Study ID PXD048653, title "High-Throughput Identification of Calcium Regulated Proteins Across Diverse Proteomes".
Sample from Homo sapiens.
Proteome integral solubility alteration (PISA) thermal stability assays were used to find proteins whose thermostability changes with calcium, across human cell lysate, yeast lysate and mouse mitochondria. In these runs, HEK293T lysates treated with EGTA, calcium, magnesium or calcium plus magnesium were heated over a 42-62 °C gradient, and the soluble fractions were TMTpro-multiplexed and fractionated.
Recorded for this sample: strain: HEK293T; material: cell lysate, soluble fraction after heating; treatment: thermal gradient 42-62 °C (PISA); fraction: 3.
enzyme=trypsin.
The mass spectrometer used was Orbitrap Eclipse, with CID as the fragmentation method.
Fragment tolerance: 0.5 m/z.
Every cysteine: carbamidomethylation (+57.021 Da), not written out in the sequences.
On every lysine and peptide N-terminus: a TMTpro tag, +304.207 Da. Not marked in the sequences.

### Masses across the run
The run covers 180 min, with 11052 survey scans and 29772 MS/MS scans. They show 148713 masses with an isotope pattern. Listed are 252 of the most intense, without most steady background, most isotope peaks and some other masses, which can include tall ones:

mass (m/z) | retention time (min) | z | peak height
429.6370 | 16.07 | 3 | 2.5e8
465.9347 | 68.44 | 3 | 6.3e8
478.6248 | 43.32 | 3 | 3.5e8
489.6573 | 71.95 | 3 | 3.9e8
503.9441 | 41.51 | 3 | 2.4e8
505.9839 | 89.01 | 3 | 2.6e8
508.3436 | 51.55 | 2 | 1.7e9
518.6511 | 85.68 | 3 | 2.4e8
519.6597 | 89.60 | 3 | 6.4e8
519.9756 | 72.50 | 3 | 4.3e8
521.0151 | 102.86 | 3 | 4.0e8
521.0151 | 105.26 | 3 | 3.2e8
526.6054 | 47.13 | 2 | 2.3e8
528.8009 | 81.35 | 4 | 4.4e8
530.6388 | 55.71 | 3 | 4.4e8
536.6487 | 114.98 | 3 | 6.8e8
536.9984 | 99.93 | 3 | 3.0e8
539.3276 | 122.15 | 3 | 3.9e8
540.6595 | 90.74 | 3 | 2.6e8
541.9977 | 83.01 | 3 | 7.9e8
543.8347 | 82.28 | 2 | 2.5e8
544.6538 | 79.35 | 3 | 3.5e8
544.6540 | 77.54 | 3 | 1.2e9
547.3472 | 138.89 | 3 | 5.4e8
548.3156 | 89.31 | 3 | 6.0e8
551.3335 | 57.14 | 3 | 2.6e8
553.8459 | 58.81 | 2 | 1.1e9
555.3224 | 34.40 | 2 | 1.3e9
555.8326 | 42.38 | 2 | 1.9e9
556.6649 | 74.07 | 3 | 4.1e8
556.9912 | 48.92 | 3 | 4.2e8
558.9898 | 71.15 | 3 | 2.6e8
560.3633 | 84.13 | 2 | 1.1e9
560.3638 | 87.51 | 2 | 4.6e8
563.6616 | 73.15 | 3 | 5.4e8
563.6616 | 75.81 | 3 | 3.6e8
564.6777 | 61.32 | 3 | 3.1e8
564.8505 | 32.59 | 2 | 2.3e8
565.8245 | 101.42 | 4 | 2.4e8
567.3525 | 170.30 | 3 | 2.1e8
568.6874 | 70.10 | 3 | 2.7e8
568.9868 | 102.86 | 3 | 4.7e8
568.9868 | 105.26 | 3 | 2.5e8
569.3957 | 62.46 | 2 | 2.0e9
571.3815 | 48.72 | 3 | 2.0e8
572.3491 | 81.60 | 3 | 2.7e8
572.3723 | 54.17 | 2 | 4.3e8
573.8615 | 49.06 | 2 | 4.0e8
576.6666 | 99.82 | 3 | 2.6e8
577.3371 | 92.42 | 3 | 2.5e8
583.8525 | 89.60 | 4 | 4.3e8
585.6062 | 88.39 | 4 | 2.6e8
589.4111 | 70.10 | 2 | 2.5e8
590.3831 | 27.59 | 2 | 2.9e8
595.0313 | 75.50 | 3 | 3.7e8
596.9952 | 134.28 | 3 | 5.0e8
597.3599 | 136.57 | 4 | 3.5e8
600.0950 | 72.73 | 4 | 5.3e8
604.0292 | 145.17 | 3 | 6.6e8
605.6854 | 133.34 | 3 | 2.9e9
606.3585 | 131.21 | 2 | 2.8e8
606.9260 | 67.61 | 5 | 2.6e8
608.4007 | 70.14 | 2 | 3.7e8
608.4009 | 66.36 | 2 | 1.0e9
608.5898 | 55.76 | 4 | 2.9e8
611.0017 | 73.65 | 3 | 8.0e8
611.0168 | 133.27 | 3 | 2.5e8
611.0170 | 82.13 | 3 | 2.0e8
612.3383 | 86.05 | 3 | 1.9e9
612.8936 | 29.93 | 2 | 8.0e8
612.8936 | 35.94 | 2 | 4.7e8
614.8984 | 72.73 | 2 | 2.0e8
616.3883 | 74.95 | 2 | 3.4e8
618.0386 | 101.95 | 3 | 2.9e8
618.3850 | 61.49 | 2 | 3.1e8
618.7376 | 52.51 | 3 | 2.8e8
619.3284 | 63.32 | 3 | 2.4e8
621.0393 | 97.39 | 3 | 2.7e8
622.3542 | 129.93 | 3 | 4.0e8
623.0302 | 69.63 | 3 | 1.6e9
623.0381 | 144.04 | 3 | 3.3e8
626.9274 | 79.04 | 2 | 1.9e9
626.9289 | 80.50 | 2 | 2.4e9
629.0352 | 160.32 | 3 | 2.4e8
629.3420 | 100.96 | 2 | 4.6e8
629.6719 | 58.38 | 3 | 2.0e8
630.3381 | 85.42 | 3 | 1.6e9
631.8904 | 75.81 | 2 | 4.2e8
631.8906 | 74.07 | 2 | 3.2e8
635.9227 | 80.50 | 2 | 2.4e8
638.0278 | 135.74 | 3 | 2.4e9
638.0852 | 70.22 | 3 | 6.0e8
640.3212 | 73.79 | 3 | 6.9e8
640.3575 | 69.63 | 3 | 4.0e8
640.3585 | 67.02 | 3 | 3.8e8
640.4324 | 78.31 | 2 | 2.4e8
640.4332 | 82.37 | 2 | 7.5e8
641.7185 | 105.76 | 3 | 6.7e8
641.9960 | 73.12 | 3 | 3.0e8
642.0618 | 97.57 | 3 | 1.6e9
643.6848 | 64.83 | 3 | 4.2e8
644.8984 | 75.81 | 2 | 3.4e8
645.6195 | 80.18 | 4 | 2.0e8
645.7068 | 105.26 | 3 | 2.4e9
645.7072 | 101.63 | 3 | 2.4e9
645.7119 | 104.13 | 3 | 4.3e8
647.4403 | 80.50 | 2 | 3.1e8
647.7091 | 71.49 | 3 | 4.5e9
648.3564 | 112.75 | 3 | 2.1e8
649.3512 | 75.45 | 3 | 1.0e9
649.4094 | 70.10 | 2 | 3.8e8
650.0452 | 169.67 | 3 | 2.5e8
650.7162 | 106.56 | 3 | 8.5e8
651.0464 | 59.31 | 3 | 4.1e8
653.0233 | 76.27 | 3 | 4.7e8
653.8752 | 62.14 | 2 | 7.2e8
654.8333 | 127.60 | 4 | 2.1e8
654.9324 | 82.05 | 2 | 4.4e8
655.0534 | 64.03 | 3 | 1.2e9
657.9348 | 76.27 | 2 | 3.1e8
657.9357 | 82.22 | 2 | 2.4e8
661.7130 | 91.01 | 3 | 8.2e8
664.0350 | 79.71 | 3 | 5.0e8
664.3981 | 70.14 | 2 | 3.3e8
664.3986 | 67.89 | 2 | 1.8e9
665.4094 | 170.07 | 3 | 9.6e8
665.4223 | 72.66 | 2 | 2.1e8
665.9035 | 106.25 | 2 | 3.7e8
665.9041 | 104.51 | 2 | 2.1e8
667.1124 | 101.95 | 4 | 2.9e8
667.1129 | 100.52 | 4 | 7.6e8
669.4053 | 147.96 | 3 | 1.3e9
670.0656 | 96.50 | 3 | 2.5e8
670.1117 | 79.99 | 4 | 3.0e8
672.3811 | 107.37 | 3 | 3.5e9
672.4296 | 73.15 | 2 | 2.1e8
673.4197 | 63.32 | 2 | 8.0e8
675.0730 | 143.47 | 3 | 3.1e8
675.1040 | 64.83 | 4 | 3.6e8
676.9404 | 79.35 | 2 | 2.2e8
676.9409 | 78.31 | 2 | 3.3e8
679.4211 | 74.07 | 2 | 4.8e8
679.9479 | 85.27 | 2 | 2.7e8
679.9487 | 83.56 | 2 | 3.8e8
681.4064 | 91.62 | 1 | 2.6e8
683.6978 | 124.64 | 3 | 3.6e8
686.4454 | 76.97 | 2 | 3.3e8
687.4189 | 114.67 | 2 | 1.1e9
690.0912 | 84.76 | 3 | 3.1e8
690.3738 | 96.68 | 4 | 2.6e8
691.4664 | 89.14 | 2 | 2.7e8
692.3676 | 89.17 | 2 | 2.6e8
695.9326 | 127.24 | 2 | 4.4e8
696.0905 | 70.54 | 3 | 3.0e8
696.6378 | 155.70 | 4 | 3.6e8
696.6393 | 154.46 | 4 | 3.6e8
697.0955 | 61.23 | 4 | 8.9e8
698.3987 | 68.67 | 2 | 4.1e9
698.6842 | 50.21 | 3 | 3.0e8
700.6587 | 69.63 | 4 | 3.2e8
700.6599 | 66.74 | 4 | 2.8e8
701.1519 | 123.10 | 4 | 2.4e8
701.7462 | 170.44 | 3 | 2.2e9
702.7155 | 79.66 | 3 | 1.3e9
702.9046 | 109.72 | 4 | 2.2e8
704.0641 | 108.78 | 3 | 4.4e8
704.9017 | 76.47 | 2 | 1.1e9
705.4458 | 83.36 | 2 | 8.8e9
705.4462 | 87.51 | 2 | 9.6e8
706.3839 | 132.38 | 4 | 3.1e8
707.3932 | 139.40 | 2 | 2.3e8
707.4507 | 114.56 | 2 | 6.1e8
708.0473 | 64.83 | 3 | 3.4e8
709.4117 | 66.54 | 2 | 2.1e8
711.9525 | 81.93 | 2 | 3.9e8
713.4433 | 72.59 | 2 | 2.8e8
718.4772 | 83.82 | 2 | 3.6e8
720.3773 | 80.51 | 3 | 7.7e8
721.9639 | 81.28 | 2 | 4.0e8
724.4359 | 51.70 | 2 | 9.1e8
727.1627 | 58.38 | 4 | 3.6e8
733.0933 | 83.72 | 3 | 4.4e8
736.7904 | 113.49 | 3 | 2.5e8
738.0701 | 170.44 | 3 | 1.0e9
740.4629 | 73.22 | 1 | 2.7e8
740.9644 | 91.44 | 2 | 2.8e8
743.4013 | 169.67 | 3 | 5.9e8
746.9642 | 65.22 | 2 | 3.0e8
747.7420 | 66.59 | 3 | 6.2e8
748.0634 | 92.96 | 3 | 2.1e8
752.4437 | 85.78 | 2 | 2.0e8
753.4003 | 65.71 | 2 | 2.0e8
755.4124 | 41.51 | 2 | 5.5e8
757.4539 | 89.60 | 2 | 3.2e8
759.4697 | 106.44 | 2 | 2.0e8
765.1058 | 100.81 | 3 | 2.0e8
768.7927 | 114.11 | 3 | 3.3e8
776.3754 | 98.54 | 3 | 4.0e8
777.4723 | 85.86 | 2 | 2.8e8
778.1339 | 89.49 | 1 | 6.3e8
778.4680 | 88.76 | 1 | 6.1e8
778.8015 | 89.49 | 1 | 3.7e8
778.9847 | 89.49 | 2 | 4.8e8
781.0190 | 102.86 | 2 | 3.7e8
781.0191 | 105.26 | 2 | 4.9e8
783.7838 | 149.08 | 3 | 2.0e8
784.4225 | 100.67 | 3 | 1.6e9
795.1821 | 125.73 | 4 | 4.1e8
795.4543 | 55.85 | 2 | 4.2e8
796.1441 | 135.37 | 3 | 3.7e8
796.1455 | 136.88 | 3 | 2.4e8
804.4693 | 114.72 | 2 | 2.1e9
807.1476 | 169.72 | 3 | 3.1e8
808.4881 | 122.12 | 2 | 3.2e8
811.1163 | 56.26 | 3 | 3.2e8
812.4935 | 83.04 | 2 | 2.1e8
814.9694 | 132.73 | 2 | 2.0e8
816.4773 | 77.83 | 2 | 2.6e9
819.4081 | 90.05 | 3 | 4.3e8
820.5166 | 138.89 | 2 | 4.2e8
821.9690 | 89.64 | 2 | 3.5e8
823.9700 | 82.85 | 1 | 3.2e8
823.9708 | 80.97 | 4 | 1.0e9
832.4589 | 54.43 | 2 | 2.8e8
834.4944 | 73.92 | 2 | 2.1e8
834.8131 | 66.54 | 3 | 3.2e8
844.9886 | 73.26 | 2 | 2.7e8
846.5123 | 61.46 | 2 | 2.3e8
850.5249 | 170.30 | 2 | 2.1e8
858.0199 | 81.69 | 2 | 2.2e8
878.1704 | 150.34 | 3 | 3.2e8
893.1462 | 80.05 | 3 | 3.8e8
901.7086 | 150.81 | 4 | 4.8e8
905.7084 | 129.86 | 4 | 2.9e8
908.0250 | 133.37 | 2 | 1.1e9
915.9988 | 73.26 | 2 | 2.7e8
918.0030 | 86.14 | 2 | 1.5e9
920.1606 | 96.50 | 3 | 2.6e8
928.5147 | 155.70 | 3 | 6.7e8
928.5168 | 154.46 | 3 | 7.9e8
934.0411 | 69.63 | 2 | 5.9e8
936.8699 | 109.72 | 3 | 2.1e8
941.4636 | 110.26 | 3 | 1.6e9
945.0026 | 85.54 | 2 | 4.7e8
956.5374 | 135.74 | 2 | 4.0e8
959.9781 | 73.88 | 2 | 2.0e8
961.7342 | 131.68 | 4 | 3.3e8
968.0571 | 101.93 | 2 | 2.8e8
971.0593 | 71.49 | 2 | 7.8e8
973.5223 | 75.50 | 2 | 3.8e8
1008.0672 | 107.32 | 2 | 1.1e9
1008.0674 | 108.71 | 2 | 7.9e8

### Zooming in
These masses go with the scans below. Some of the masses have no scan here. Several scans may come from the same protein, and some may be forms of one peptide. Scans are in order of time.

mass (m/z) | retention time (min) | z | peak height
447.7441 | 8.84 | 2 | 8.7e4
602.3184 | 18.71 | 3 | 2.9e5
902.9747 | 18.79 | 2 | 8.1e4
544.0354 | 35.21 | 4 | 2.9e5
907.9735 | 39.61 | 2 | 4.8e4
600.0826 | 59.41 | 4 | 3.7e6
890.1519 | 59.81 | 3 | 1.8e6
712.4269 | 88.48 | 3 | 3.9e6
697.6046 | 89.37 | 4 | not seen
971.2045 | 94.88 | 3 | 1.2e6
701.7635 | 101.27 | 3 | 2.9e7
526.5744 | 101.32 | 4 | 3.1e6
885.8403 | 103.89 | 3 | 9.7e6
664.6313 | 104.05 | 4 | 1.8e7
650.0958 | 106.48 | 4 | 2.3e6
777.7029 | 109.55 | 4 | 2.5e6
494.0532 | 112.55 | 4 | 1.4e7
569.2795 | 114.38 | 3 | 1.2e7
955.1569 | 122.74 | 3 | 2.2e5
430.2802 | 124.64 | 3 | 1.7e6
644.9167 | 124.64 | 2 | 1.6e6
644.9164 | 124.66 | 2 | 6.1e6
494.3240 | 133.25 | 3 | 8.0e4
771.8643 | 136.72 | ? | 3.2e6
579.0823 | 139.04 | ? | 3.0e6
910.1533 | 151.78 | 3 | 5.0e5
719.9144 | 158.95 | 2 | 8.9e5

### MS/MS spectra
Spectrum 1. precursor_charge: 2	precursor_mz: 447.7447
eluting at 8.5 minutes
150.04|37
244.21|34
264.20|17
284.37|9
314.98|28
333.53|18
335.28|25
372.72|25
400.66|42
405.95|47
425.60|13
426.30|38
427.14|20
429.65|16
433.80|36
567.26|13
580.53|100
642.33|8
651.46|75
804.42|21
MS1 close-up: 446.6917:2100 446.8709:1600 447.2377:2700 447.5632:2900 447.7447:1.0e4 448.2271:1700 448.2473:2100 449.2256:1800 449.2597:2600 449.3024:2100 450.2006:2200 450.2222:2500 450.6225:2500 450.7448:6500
Ion assignments: nothing assigned
Peptide call: unidentified

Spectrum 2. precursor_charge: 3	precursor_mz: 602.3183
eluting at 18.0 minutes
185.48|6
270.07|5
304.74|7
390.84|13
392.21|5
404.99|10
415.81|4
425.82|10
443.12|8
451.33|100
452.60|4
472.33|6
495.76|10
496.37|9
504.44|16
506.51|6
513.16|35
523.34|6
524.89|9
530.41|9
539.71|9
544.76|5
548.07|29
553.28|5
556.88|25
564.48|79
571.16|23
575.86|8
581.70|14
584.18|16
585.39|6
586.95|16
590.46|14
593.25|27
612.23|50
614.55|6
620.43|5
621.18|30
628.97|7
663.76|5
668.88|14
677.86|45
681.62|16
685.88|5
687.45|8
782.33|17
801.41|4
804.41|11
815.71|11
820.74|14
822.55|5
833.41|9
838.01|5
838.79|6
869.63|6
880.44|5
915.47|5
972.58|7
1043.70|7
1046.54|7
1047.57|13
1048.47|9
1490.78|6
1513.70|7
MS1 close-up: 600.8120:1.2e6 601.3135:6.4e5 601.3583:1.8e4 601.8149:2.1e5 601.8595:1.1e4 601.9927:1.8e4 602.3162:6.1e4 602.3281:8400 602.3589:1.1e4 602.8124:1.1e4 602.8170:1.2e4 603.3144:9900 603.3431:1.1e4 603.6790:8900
Ion assignments: 451.33 -> y(1) | 564.48 -> y(2) | 390.84 -> y(4)++ | 620.43 -> y(8)++ | 663.76 -> y(9)++ | 392.21 -> b(1) | 681.62 -> b(4) | 782.33 -> b(5) | 513.16 -> b(7)++ | 556.88 -> b(8)++ | 621.18 -> b(9)++ | 677.86 -> b(10)++ | 504.44 -> b(7)-H2O++ | 548.07 -> b(8)-H2O++ | 612.23 -> b(9)-H2O++ | 668.88 -> b(10)-H2O++
Peptide call: SSSDTNESEIK - 99%
From: Ribonucleoside-diphosphate reductase subunit M2 B (RRM2B, Q7LG56)

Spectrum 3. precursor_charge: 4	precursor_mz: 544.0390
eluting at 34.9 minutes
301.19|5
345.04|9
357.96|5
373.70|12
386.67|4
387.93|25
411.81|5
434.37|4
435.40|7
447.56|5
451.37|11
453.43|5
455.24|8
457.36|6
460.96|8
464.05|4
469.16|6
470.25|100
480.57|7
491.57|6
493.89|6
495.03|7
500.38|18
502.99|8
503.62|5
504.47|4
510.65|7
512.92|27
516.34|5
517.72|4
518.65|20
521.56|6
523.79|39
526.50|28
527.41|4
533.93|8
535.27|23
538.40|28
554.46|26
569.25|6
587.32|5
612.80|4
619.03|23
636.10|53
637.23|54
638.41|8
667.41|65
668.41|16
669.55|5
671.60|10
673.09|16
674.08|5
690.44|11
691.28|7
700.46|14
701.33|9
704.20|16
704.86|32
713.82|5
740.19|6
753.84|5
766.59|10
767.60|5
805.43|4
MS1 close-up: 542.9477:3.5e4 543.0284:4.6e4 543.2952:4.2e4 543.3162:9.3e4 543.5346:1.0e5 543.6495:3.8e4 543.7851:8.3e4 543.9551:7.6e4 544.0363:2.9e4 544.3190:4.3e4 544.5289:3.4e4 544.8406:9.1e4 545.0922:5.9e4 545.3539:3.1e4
Ion assignments: 451.37 -> y(1) | 538.40 -> y(2) | 667.41 -> y(3) | 766.59 -> y(4) | 533.93 -> y(6)++ | 619.03 -> y(8)++ | 700.46 -> y(9)++ | 637.23 -> b(3) | 387.93 -> b(4)++ | 554.46 -> b(7)++ | 636.10 -> b(8)++ | 470.25 -> b(9)+++ | 434.37 -> y(1)-NH3 | 638.41 -> b(3) iso1 | 668.41 -> y(3) iso1 | 767.60 -> y(4) iso1
Peptide call: CTAHYVAYHVESK - 99%
From: Cleavage and polyadenylation specificity factor subunit 1 (CPSF1, Q10570)

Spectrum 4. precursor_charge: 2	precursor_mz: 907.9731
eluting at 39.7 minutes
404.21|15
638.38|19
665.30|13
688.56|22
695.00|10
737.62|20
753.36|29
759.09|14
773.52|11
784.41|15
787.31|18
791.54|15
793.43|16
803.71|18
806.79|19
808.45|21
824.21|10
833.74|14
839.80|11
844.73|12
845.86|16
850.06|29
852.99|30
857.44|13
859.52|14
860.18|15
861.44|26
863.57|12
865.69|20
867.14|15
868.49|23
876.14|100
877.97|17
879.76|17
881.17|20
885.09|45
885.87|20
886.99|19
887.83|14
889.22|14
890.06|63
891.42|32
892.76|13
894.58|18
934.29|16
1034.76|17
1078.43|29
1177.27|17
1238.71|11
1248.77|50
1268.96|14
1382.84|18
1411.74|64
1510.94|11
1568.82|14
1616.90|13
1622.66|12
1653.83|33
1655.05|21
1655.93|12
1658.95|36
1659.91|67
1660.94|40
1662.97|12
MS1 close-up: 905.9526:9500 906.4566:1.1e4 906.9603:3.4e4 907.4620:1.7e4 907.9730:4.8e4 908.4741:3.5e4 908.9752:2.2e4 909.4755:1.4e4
Ion assignments: 1078.43 -> y(10) | 1248.77 -> y(12) | 1411.74 -> y(13) | 404.21 -> b(1) | 638.38 -> b(3) | 737.62 -> b(4) | 808.45 -> b(5) | 891.42 -> b(6)-H2O
Peptide call: VYAVATSTNTPCAR - 90%
From: Cleavage and polyadenylation specificity factor subunit 1 (CPSF1, Q10570)

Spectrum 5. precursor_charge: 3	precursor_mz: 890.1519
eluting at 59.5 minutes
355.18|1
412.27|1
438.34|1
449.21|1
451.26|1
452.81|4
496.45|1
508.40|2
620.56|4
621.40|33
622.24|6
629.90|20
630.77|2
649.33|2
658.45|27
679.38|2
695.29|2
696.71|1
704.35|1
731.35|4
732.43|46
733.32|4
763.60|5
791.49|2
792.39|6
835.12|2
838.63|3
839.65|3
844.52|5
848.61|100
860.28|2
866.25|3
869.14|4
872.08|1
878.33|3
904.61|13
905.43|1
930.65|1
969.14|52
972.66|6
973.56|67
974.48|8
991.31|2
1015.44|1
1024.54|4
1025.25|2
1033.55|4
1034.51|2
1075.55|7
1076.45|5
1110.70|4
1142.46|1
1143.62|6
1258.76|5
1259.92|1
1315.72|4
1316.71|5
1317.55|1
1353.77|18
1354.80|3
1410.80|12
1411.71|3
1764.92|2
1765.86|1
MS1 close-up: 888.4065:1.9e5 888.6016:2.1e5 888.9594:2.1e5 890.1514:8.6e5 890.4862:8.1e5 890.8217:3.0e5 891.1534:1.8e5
Ion assignments: 508.40 -> y(2) | 621.40 -> y(3) | 791.49 -> y(5) | 904.61 -> y(6) | 452.81 -> y(6)++ | 1258.76 -> y(10) | 629.90 -> y(10)++ | 1315.72 -> y(11) | 658.45 -> y(11)++ | 763.60 -> y(13)++ | 848.61 -> y(15)++ | 969.14 -> y(18)++ | 1110.70 -> y(21)++ | 732.43 -> b(5) | 973.56 -> b(8) | 1353.77 -> b(12) | 1410.80 -> b(13) | 1764.92 -> b(17) | 1024.54 -> b(20)++ | 649.33 -> y(11)-H2O++ | 622.24 -> y(3) iso1 | 733.32 -> b(5) iso1 | 905.43 -> y(6) iso1 | 974.48 -> b(8) iso1 | 1259.92 -> y(10) iso1 | 1354.80 -> b(12) iso1 | 1411.71 -> b(13) iso1 | 1765.86 -> b(17) iso1
Peptide call: GSP[Oxidation]GIP[Oxidation]GAP[Oxidation]GPIGPP[Oxidation]GSP[Oxidation]GLP[Oxidation]GK - 65%
From: Collagen alpha-5(IV) chain (COL4A5, P29400), if the peptide is right

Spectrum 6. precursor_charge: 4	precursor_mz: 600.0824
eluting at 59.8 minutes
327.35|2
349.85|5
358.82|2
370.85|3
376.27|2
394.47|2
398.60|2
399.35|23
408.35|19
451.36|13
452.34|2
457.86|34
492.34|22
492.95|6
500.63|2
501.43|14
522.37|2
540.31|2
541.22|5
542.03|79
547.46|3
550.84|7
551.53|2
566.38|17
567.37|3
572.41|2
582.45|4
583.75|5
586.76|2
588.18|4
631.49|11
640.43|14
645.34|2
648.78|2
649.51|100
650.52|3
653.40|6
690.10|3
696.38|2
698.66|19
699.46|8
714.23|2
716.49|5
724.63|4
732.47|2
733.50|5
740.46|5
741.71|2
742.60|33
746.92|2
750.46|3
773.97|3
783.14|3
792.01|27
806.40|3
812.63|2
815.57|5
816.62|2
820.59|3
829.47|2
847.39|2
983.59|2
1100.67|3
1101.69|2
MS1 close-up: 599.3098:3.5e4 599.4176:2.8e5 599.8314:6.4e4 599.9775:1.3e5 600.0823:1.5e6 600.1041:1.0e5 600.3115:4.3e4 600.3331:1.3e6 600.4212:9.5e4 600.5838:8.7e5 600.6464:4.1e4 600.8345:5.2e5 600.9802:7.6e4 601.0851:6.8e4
Ion assignments: 451.36 -> y(1) | 566.38 -> y(2) | 653.40 -> y(3) | 740.46 -> y(4) | 370.85 -> y(4)++ | 649.51 -> y(10)++ | 742.60 -> y(12)++ | 792.01 -> y(13)++ | 376.27 -> b(1) | 572.41 -> b(3) | 716.49 -> b(5) | 815.57 -> b(6) | 408.35 -> b(6)++ | 457.86 -> b(7)++ | 501.43 -> b(8)++ | 1100.67 -> b(9) | 550.84 -> b(9)++ | 750.46 -> b(13)++ | 640.43 -> y(10)-H2O++ | 983.59 -> b(8)-H2O | 542.03 -> b(9)-H2O++ | 452.34 -> y(1) iso1 | 567.37 -> y(2) iso1 | 816.62 -> b(6) iso1 | 1101.69 -> b(9) iso1
Peptide call: APVGSVVSVPSQSSASSDK - 99%
From: Arf-GAP domain and FG repeat-containing protein 1 (AGFG1, P52594)

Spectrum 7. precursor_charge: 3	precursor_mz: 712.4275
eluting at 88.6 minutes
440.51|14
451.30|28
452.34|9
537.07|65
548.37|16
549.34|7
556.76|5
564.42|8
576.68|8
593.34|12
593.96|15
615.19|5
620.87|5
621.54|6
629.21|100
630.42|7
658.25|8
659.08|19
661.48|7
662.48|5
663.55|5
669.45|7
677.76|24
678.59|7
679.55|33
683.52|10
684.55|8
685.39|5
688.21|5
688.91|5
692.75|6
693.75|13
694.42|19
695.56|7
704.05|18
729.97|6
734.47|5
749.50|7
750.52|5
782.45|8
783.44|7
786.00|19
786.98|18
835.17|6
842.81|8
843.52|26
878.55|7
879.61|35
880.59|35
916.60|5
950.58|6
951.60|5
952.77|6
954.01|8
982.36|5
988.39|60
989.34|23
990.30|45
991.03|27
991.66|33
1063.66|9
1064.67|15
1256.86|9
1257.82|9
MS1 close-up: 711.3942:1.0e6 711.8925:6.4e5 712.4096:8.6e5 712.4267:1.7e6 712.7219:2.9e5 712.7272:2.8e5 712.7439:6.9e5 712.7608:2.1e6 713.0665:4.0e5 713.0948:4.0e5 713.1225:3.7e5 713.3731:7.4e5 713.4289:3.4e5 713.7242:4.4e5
Ion assignments: 451.30 -> y(1) | 669.45 -> y(2) | 782.45 -> y(3) | 879.61 -> y(4) | 440.51 -> y(4)++ | 950.58 -> y(5) | 1063.66 -> y(6) | 537.07 -> b(4)++ | 593.34 -> b(5)++ | 1256.86 -> b(6) | 629.21 -> b(6)++ | 677.76 -> b(7)++ | 452.34 -> y(1) iso1
Peptide call: YKGDLAPLW[Dioxidation]K - 90%
From: Regulator of nonsense transcripts 1 (UPF1, Q92900)

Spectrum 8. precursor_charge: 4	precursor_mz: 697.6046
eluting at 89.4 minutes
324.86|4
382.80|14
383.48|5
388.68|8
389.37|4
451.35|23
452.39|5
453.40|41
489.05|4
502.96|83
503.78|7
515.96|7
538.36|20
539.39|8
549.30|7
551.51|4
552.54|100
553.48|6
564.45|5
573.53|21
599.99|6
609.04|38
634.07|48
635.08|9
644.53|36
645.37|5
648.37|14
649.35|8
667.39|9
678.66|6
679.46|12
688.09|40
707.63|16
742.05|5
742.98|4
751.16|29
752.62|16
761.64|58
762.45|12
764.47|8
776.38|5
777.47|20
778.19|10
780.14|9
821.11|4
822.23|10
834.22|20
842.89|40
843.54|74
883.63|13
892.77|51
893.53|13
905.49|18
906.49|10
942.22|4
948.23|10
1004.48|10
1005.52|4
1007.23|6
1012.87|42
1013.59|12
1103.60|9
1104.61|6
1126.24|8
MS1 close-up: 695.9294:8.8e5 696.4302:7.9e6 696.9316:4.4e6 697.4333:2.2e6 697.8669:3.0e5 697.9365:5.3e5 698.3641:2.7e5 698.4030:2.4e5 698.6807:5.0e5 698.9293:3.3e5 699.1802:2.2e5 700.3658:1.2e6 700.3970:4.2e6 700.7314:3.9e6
Ion assignments: 451.35 -> y(1) | 538.36 -> y(2) | 667.39 -> y(3) | 764.47 -> y(4) | 382.80 -> y(4)++ | 893.53 -> y(5) | 515.96 -> y(6)++ | 573.53 -> y(7)++ | 609.04 -> y(8)++ | 644.53 -> y(9)++ | 688.09 -> y(10)++ | 761.64 -> y(11)++ | 842.89 -> y(12)++ | 892.77 -> y(13)++ | 942.22 -> y(14)++ | 549.30 -> b(2) | 648.37 -> b(3) | 776.38 -> b(4) | 905.49 -> b(5) | 1004.48 -> b(6) | 502.96 -> b(6)++ | 1103.60 -> b(7) | 552.54 -> b(7)++ | 634.07 -> b(8)++ | 707.63 -> b(9)++ | 751.16 -> b(10)++ | 822.23 -> b(12)++ | 948.23 -> b(14)++ | 1012.87 -> b(15)++ | 1013.59 -> y(6)-NH3 | 752.62 -> y(11)-H2O++ | 883.63 -> y(13)-H2O++ | 777.47 -> b(11)-H2O++ | 452.39 -> y(1) iso1 | 539.39 -> y(2) iso1 | 906.49 -> b(5) iso1 | 1005.52 -> b(6) iso1 | 1104.61 -> b(7) iso1
Peptide call: DEVQEVVYFSAADHEPESK - 99%
From: Secernin-1 (SCRN1, Q12765)

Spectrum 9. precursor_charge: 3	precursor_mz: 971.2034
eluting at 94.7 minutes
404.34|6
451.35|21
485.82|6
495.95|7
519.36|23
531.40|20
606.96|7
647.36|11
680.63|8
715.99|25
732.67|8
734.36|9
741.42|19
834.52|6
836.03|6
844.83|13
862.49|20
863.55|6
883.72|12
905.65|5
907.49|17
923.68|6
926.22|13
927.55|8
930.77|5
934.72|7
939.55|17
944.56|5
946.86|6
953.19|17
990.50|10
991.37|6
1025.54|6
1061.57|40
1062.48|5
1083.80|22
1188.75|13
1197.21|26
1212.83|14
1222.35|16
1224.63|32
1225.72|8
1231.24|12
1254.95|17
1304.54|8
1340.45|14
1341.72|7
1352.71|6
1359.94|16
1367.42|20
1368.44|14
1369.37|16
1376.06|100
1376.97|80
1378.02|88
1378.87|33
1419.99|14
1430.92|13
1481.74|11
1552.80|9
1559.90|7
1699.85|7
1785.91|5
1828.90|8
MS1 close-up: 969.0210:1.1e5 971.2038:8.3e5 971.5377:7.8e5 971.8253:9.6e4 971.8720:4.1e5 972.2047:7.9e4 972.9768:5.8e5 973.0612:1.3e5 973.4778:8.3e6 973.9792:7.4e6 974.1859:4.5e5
Ion assignments: 451.35 -> y(1) | 883.72 -> y(2) | 485.82 -> y(3)++ | 1083.80 -> y(4) | 1212.83 -> y(5) | 606.96 -> y(5)++ | 1359.94 -> y(6) | 680.63 -> y(6)++ | 1430.92 -> y(7) | 715.99 -> y(7)++ | 1559.90 -> y(8) | 844.83 -> y(9)++ | 926.22 -> y(10)++ | 1025.54 -> y(12)++ | 1197.21 -> y(15)++ | 1254.95 -> y(16)++ | 404.34 -> b(1) | 519.36 -> b(2) | 647.36 -> b(3) | 734.36 -> b(4) | 862.49 -> b(5) | 990.50 -> b(6) | 1061.57 -> b(7) | 531.40 -> b(7)++ | 1224.63 -> b(8) | 1352.71 -> b(9) | 1481.74 -> b(10) | 741.42 -> b(10)++ | 1552.80 -> b(11) | 1699.85 -> b(12) | 1828.90 -> b(13) | 1231.24 -> b(16)++ | 1222.35 -> b(16)-H2O++ | 834.52 -> a(5) | 863.55 -> b(5) iso1 | 991.37 -> b(6) iso1 | 1062.48 -> b(7) iso1 | 1225.72 -> b(8) iso1
Peptide call: VDQSQQAYQEAFEISKK - 99%
From: 14-3-3 protein zeta/delta (YWHAZ, P63104)

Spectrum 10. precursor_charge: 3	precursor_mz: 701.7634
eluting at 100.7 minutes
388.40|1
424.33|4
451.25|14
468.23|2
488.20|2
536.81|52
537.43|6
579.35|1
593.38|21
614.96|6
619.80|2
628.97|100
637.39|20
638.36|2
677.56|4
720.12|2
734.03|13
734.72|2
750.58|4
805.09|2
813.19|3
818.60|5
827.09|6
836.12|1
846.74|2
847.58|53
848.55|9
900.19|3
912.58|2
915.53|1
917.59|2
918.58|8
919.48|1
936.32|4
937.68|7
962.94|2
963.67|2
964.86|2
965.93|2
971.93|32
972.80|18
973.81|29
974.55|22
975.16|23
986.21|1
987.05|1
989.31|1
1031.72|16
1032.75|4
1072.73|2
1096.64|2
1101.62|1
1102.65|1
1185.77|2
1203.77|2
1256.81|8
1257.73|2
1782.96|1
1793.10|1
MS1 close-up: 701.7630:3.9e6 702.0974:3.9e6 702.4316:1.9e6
Against scan 7, the neutral mass is about 31.99 Da lighter. The peaks in common include that scan's b(4)++, b(6), b(6)++ and b(7)++. Moved by the same mass, divided by the ion's charge: that scan's y(2) to 637.39, y(3) to 750.58, y(4) to 847.58, y(4)++ to 424.33, y(5) to 918.58.
Ion assignments: 637.39 -> y(2) | 750.58 -> y(3) | 847.58 -> y(4) | 424.33 -> y(4)++ | 918.58 -> y(5) | 1031.72 -> y(6) | 1203.77 -> y(8) | 468.23 -> b(1) | 536.81 -> b(4)++ | 1185.77 -> b(5) | 1256.81 -> b(6) | 628.97 -> b(6)++ | 677.56 -> b(7)++ | 734.03 -> b(8)++ | 827.09 -> b(9)++ | 593.38 -> b(5)++ or y(8)-H2O++ | 638.36 -> y(2) iso1 | 848.55 -> y(4) iso1 | 919.48 -> y(5) iso1 | 1032.75 -> y(6) iso1 | 1257.73 -> b(6) iso1
Peptide call: YKGDLAPLWK - 99%
From: Regulator of nonsense transcripts 1 (UPF1, Q92900)

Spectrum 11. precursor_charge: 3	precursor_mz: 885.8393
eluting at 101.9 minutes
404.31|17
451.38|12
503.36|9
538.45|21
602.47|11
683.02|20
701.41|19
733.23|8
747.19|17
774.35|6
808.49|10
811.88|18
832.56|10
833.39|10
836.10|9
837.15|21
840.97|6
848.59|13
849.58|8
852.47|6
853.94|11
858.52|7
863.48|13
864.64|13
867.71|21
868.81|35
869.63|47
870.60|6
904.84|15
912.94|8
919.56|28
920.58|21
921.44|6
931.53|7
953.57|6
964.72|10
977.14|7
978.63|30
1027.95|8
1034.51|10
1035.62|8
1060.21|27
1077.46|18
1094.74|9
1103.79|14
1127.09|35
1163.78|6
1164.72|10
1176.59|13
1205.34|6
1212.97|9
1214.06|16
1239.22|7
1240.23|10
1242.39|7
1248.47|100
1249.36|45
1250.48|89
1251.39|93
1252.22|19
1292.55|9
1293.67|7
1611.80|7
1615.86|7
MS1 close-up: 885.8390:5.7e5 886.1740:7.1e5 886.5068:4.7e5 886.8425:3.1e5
Ion assignments: 451.38 -> y(1) | 538.45 -> y(2) | 701.41 -> y(3) | 848.59 -> y(4) | 919.56 -> y(5) | 1034.51 -> y(6) | 1163.78 -> y(7) | 1292.55 -> y(8) | 912.94 -> y(10)++ | 977.14 -> y(11)++ | 1027.95 -> y(12)++ | 1077.46 -> y(13)++ | 1127.09 -> y(14)++ | 404.31 -> b(1) | 503.36 -> b(2) | 602.47 -> b(3) | 832.56 -> b(5) | 931.53 -> b(6) | 747.19 -> b(8)++ | 811.88 -> b(9)++ | 868.81 -> b(10)++ | 904.84 -> b(11)++ | 853.94 -> y(9)-H2O++ | 849.58 -> y(4) iso1 | 920.58 -> y(5) iso1 | 1035.62 -> y(6) iso1 | 1293.67 -> y(8) iso1
Peptide call: VVVTEVKEEDAFYSK - 99%
From: Nuclear pore complex protein Nup50 (NUP50, Q9UKX7)

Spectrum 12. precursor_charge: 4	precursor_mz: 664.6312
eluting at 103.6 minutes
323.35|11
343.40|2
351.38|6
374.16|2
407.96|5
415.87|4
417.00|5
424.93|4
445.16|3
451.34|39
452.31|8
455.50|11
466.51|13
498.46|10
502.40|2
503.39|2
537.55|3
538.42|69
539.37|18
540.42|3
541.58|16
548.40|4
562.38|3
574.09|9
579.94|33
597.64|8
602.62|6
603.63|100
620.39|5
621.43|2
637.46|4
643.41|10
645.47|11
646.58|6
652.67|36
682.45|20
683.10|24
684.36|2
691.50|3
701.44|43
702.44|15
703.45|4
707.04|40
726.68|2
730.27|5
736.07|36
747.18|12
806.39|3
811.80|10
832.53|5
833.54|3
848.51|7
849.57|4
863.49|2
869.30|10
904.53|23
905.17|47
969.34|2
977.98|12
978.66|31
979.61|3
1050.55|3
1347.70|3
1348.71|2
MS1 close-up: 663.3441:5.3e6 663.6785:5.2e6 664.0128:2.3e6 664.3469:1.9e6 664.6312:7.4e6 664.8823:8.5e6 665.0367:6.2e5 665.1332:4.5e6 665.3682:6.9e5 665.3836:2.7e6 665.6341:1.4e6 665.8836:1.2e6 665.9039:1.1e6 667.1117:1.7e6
The same neutral mass as scan 11, at another charge, but 2 min later. Recurring here: scan 11's b(8)++, b(9)++, b(10)++, b(11)++, y(1), y(2), y(3) and y(4).
Ion assignments: 451.34 -> y(1) | 538.42 -> y(2) | 701.44 -> y(3) | 351.38 -> y(3)++ | 848.51 -> y(4) | 424.93 -> y(4)++ | 602.62 -> b(3) | 832.53 -> b(5) | 466.51 -> b(6)++ | 682.45 -> b(7)++ | 747.18 -> b(8)++ | 811.80 -> b(9)++ | 869.30 -> b(10)++ | 904.53 -> b(11)++ | 977.98 -> b(12)++ | 684.36 -> y(3)-NH3 | 452.31 -> y(1) iso1 | 539.37 -> y(2) iso1 | 702.44 -> y(3) iso1 | 833.54 -> b(5) iso1 | 849.57 -> y(4) iso1
Peptide call: VVVTEVKEEDAFYSK - 99%
From: Nuclear pore complex protein Nup50 (NUP50, Q9UKX7)

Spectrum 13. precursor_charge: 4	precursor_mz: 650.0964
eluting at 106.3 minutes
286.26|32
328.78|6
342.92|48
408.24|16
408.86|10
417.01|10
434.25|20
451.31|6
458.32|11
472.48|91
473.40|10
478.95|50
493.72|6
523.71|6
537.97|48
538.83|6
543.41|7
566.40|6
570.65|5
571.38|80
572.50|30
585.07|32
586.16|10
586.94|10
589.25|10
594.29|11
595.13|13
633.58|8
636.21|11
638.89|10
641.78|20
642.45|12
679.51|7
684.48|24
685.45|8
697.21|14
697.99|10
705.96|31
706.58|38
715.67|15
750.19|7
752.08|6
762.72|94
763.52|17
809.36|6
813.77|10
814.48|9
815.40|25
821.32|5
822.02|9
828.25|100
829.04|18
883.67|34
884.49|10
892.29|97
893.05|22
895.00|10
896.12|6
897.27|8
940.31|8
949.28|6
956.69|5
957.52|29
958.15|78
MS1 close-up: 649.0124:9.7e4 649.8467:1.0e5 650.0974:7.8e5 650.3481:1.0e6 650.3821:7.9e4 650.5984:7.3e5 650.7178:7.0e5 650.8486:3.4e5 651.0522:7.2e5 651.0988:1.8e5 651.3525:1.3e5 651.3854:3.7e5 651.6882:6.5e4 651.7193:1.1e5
Ion assignments: 956.69 -> y(4) | 478.95 -> y(4)++ | 585.07 -> y(6)++ | 641.78 -> y(7)++ | 705.96 -> y(8)++ | 762.72 -> y(9)++ | 828.25 -> y(10)++ | 892.29 -> y(11)++ | 957.52 -> y(12)++ | 638.89 -> y(12)+++ | 434.25 -> b(1) | 571.38 -> b(2) | 286.26 -> b(2)++ | 684.48 -> b(3) | 342.92 -> b(3)++ | 815.40 -> b(4) | 408.24 -> b(4)++ | 472.48 -> b(5)++ | 537.97 -> b(6)++ | 594.29 -> b(7)++ | 715.67 -> b(9)++ | 821.32 -> b(11)++ | 543.41 -> a(2) | 572.50 -> b(2) iso1 | 685.45 -> b(3) iso1
Peptide call: EHIMQMLQNPDWKYR - 99%
From: Importin-5 (IPO5, O00410)

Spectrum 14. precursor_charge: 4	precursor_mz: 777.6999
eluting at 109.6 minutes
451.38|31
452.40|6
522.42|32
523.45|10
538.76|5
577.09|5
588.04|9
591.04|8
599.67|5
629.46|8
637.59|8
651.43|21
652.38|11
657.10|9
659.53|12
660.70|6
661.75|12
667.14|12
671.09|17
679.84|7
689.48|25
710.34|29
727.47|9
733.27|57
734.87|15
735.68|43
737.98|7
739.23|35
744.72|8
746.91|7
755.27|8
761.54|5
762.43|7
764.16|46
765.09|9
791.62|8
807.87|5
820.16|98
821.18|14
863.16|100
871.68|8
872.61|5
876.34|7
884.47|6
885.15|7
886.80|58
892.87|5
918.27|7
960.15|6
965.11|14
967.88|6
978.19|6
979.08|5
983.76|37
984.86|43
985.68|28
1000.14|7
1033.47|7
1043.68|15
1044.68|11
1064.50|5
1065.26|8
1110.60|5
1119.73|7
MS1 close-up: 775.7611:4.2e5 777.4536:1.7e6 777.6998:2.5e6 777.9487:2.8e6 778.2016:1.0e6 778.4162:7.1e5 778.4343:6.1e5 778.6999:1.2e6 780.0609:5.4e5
Ion assignments: 451.38 -> y(1) | 588.04 -> y(4)++ | 637.59 -> y(5)++ | 764.16 -> y(8)++ | 884.47 -> y(10)++ | 689.48 -> y(12)+++ | 659.53 -> b(3) | 871.68 -> b(5) | 591.04 -> b(8)++ | 671.09 -> b(9)++ | 734.87 -> b(10)++ | 791.62 -> b(11)++ | 820.16 -> b(12)++ | 918.27 -> b(14)++ | 886.80 -> b(18)+++ | 522.42 -> y(3)++ or b(7)++ | 1043.68 -> y(3) or b(7) | 452.40 -> y(1) iso1 | 660.70 -> b(3) iso1 | 872.61 -> b(5) iso1
Peptide call: QLILVGDHCQLGPVVMCKK - 99%
From: Regulator of nonsense transcripts 1 (UPF1, Q92900)

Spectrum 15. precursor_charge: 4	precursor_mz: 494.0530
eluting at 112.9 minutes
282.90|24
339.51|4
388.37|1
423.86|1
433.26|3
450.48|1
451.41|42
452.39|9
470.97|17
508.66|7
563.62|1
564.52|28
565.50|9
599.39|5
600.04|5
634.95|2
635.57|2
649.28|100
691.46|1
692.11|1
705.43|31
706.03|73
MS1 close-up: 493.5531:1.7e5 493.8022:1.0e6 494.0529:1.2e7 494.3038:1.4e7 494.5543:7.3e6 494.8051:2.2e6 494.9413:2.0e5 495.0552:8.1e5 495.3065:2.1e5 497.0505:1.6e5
Ion assignments: 451.41 -> y(1) | 564.52 -> y(2) | 282.90 -> y(2)++ | 339.51 -> y(3)++ | 599.39 -> b(8)++ | 649.28 -> b(9)++ | 705.43 -> b(10)++ | 433.26 -> y(1)-H2O | 452.39 -> y(1) iso1 | 565.50 -> y(2) iso1
Peptide call: LLGHEVEDVIIK - 90%
From: Regulator of nonsense transcripts 1 (UPF1, Q92900)

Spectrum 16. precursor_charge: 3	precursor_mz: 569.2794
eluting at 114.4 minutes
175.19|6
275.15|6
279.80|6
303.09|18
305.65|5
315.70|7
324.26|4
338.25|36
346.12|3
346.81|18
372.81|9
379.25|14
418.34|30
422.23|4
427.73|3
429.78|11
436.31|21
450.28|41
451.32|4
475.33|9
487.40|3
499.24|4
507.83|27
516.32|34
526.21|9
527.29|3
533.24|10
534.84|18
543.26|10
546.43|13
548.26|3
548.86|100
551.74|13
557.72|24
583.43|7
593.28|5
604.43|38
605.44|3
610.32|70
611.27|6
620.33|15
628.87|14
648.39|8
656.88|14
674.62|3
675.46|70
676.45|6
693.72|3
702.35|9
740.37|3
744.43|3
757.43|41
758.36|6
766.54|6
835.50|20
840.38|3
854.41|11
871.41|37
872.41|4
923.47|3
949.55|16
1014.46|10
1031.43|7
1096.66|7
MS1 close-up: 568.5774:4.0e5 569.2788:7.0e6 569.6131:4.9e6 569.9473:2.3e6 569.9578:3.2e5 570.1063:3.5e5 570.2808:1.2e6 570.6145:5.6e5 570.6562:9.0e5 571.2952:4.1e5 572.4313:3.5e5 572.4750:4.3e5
Ion assignments: 175.19 -> y(1) | 303.09 -> y(2) | 450.28 -> y(3) | 610.32 -> y(4) | 305.65 -> y(4)++ | 757.43 -> y(5) | 379.25 -> y(5)++ | 871.41 -> y(6) | 436.31 -> y(6)++ | 1031.43 -> y(7) | 516.32 -> y(7)++ | 551.74 -> y(8)++ | 418.34 -> b(1) | 604.43 -> b(2) | 675.46 -> b(3) | 338.25 -> b(3)++ | 835.50 -> b(4) | 949.55 -> b(5) | 475.33 -> b(5)++ | 1096.66 -> b(6) | 548.86 -> b(6)++ | 628.87 -> b(7)++ | 702.35 -> b(8)++ | 766.54 -> b(9)++ | 593.28 -> y(4)-NH3 | 740.37 -> y(5)-NH3 | 854.41 -> y(6)-NH3 | 1014.46 -> y(7)-NH3 | 451.32 -> y(3) iso1 | 605.44 -> b(2) iso1 | 611.27 -> y(4) iso1 | 676.45 -> b(3) iso1 | 758.36 -> y(5) iso1 | 872.41 -> y(6) iso1
Peptide call: LWACNFCFQR - 99%
From: Protein transport protein Sec23B (SEC23B, Q15437)

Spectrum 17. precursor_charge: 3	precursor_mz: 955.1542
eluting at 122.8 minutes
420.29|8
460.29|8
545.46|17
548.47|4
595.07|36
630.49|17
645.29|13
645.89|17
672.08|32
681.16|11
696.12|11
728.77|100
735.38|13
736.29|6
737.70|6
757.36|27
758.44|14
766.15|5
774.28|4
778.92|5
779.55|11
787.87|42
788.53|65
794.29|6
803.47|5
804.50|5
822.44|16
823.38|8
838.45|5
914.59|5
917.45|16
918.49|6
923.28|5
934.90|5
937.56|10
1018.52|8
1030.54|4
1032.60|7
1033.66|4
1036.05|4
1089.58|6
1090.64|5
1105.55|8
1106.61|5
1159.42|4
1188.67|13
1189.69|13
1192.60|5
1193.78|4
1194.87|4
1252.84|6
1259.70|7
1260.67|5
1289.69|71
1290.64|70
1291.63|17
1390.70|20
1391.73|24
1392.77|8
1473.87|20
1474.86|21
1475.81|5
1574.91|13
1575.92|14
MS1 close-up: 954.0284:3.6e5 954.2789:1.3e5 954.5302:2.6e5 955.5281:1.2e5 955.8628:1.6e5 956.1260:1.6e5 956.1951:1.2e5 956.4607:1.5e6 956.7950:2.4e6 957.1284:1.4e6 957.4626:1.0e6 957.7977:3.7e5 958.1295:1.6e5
Ion assignments: 460.29 -> y(4) | 757.36 -> y(7) | 917.45 -> y(8) | 1018.52 -> y(9) | 1105.55 -> y(10) | 1192.60 -> y(11) | 1289.69 -> y(12) | 645.29 -> y(12)++ | 1390.70 -> y(13) | 696.12 -> y(13)++ | 838.45 -> y(16)++ | 420.29 -> b(1) | 735.38 -> b(4) | 822.44 -> b(5) | 1032.60 -> b(7) | 1089.58 -> b(8) | 545.46 -> b(8)++ | 1188.67 -> b(9) | 595.07 -> b(9)++ | 1259.70 -> b(10) | 630.49 -> b(10)++ | 681.16 -> b(11)++ | 1473.87 -> b(12) | 1574.91 -> b(13) | 787.87 -> b(13)++ | 728.77 -> b(12)-H2O++ | 778.92 -> b(13)-H2O++ | 914.59 -> b(16)-H2O++ | 736.29 -> b(4) iso1 | 758.44 -> y(7) iso1 | 823.38 -> b(5) iso1 | 918.49 -> y(8) iso1 | 1033.66 -> b(7) iso1 | 1090.64 -> b(8) iso1 | 1106.61 -> y(10) iso1 | 1260.67 -> b(10) iso1 | 1290.64 -> y(12) iso1 | 1474.86 -> b(12) iso1 | 1575.92 -> b(13) iso1
Peptide call: DPSMSPLGVATLTPSSTCPSLVEGR - 99%
From: Kinesin-like protein KIF1A (KIF1A, Q12756)

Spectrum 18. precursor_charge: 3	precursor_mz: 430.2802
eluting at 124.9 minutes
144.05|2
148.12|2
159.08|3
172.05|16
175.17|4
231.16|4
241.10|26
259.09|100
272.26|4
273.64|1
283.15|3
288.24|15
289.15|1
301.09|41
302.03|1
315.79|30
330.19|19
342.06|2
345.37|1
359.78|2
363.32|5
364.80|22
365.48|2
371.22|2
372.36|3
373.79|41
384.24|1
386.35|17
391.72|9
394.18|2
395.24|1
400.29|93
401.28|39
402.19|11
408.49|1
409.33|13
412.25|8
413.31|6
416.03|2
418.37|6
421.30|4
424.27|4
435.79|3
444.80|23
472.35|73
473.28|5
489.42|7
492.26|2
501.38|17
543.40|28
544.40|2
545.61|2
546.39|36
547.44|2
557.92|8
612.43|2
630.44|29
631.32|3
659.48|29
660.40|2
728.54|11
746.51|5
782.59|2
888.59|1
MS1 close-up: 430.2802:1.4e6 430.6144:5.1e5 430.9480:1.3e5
Ion assignments: 175.17 -> y(1) | 288.24 -> y(2) | 472.35 -> y(4) | 543.40 -> y(5) | 272.26 -> y(5)++ | 630.44 -> y(6) | 315.79 -> y(6)++ | 372.36 -> y(7)++ | 418.37 -> b(1) | 489.42 -> b(2) | 546.39 -> b(3) | 659.48 -> b(4) | 746.51 -> b(5) | 373.79 -> b(5)++ | 409.33 -> b(6)++ | 888.59 -> b(7) | 444.80 -> b(7)++ | 501.38 -> b(8)++ | 557.92 -> b(9)++ | 612.43 -> y(6)-H2O | 363.32 -> y(7)-H2O++ | 391.72 -> y(8)-H2O++ | 728.54 -> b(5)-H2O | 364.80 -> b(5)-H2O++ | 400.29 -> b(6)-H2O++ | 473.28 -> y(4) iso1 | 544.40 -> y(5) iso1 | 547.44 -> b(3) iso1 | 631.32 -> y(6) iso1 | 660.40 -> b(4) iso1
Peptide call: LAGLSAALLR - 99%
From: Succinate-semialdehyde dehydrogenase, mitochondrial (ALDH5A1, P51649)

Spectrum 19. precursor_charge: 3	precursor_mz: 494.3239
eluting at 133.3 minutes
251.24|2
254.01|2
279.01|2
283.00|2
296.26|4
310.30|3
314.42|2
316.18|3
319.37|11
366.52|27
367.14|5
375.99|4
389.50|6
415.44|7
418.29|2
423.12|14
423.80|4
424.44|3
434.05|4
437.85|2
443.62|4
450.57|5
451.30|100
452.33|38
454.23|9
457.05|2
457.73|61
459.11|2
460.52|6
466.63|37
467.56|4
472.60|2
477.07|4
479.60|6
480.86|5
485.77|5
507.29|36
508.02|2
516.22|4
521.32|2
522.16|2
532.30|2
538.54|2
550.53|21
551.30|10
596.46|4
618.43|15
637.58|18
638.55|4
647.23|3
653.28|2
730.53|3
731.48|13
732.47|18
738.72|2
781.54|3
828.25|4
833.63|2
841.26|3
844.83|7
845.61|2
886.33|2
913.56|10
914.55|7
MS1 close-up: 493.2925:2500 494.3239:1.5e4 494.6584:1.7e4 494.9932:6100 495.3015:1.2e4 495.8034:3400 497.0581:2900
Ion assignments: 451.30 -> y(1) | 550.53 -> y(2) | 637.58 -> y(3) | 319.37 -> y(3)++ | 375.99 -> y(4)++ | 618.43 -> b(3) | 731.48 -> b(4) | 366.52 -> b(4)++ | 423.12 -> b(5)++ | 466.63 -> b(6)++ | 913.56 -> b(6)-H2O | 457.73 -> b(6)-H2O++ | 507.29 -> b(7)-H2O++ | 452.33 -> y(1) iso1 | 638.55 -> y(3) iso1 | 914.55 -> b(6)-H2O iso1
Peptide call: LEALLSVK - 99%
From: Nesprin-1 (SYNE1, Q8NF91)

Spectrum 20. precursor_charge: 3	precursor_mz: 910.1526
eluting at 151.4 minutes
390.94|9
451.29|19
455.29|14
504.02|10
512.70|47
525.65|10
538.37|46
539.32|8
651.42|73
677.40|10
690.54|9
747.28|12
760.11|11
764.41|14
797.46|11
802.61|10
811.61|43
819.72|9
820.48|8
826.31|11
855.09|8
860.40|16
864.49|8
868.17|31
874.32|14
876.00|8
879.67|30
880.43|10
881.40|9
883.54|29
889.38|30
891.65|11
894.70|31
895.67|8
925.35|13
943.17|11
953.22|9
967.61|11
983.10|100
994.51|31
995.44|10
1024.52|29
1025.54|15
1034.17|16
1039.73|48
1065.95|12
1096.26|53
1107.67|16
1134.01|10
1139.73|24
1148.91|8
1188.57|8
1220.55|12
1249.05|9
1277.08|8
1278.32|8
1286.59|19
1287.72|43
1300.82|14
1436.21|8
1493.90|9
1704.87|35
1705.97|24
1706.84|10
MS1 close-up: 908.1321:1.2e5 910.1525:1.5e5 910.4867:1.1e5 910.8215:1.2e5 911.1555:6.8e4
Ion assignments: 451.29 -> y(1) | 538.37 -> y(2) | 651.42 -> y(3) | 764.41 -> y(4) | 879.67 -> y(5) | 994.51 -> y(6) | 1107.67 -> y(7) | 1704.87 -> y(12) | 390.94 -> b(4)++ | 455.29 -> b(5)++ | 1024.52 -> b(6) | 512.70 -> b(6)++ | 1220.55 -> b(8) | 747.28 -> b(10)++ | 811.61 -> b(11)++ | 868.17 -> b(12)++ | 925.35 -> b(13)++ | 983.10 -> b(14)++ | 1039.73 -> b(15)++ | 1096.26 -> b(16)++ | 1139.73 -> b(17)++ | 802.61 -> b(11)-H2O++ | 539.32 -> y(2) iso1 | 995.44 -> y(6) iso1 | 1025.54 -> b(6) iso1 | 1705.97 -> y(12) iso1
Peptide call: FGRDEDPVCLQLDDILSK - 99%
From: Thioredoxin-like protein 4B (TXNL4B, Q9NX01)

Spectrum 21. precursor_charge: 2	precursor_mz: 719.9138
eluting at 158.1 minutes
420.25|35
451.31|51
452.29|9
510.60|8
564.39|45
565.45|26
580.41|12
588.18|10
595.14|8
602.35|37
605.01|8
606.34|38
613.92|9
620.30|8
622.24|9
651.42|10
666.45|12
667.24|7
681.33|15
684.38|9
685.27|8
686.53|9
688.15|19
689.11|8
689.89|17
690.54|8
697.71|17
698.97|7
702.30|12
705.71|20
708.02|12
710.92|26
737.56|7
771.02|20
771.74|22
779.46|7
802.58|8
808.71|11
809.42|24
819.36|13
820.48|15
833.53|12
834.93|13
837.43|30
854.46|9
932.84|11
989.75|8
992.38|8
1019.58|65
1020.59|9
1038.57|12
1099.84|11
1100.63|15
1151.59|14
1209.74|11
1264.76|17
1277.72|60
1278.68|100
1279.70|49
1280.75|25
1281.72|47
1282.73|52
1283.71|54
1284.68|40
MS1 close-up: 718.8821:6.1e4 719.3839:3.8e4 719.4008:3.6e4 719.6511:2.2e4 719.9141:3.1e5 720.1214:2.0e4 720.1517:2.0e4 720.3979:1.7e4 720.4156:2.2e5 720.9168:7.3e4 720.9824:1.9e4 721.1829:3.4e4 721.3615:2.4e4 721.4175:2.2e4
Ion assignments: 833.53 -> y(6) | 1019.58 -> y(8) | 420.25 -> b(1) | 606.34 -> b(3) | 820.48 -> b(5) | 1038.57 -> b(6) | 1151.59 -> b(7) | 1264.76 -> b(8) | 802.58 -> b(5)-H2O | 710.92 -> p-H2O++
Peptide call: DSVLTW[Dioxidation]LLR - 90%
From: Kinesin-like protein KIF1A (KIF1A, Q12756) (or a close relative)

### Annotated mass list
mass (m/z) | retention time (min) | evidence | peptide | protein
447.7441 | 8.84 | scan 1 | unassigned | -
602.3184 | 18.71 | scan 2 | SSSDTNESEIK | RRM2B
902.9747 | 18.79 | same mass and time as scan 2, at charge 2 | SSSDTNESEIK | RRM2B
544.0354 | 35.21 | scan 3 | CTAHYVAYHVESK | CPSF1
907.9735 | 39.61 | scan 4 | VYAVATSTNTPCAR | CPSF1
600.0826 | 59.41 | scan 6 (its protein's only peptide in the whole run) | APVGSVVSVPSQSSASSDK | AGFG1 (rests on one peptide)
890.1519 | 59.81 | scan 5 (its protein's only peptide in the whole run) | GSP[Oxidation]GIP[Oxidation]GAP[Oxidation]GPIGPP[Oxidation]GSP[Oxidation]GLP[Oxidation]GK (uncertain) | COL4A5, if the peptide is right (rests on one peptide)
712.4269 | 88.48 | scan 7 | YKGDLAPLW[Dioxidation]K | UPF1
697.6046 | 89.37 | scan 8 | DEVQEVVYFSAADHEPESK | SCRN1
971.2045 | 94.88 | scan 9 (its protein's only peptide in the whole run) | VDQSQQAYQEAFEISKK | YWHAZ (rests on one peptide)
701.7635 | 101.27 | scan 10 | YKGDLAPLWK | UPF1
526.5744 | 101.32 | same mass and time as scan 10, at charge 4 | YKGDLAPLWK | UPF1
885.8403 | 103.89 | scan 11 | VVVTEVKEEDAFYSK | NUP50
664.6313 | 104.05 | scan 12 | VVVTEVKEEDAFYSK | NUP50
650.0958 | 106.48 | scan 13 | EHIMQMLQNPDWKYR | IPO5
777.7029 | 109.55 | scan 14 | QLILVGDHCQLGPVVMCKK | UPF1
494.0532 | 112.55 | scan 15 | LLGHEVEDVIIK | UPF1
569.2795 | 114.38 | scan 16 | LWACNFCFQR | SEC23B
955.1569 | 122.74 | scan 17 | DPSMSPLGVATLTPSSTCPSLVEGR | KIF1A
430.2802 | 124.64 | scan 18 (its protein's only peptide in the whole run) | LAGLSAALLR | ALDH5A1 (rests on one peptide)
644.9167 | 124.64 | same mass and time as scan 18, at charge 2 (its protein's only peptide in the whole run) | LAGLSAALLR | ALDH5A1 (rests on one peptide)
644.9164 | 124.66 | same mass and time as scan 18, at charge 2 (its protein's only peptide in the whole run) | LAGLSAALLR | ALDH5A1 (rests on one peptide)
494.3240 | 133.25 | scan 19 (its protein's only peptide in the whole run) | LEALLSVK | SYNE1 (rests on one peptide)
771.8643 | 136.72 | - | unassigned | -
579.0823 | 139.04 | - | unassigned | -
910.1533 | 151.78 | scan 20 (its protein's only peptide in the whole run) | FGRDEDPVCLQLDDILSK | TXNL4B (rests on one peptide)
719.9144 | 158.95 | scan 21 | DSVLTW[Dioxidation]LLR | KIF1A (or a close relative)

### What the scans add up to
- Scans 3 and 4: 2 peptides of Cleavage and polyadenylation specificity factor subunit 1 (CPSF1, Q10570). These scans cover residues 1020-1046 of its 1443 residues.
- Scans 7, 10, 14 and 15: 3 peptides of Regulator of nonsense transcripts 1 (UPF1, Q92900). These scans cover residues 377-386, 456-467 and 667-685 of its 1129 residues.
- Scans 17 and 21: 2 peptides of Kinesin-like protein KIF1A (KIF1A, Q12756). These scans cover residues 308-316 and 1491-1515 of its 1690 residues. 1 of the peptides could also come from a close relative.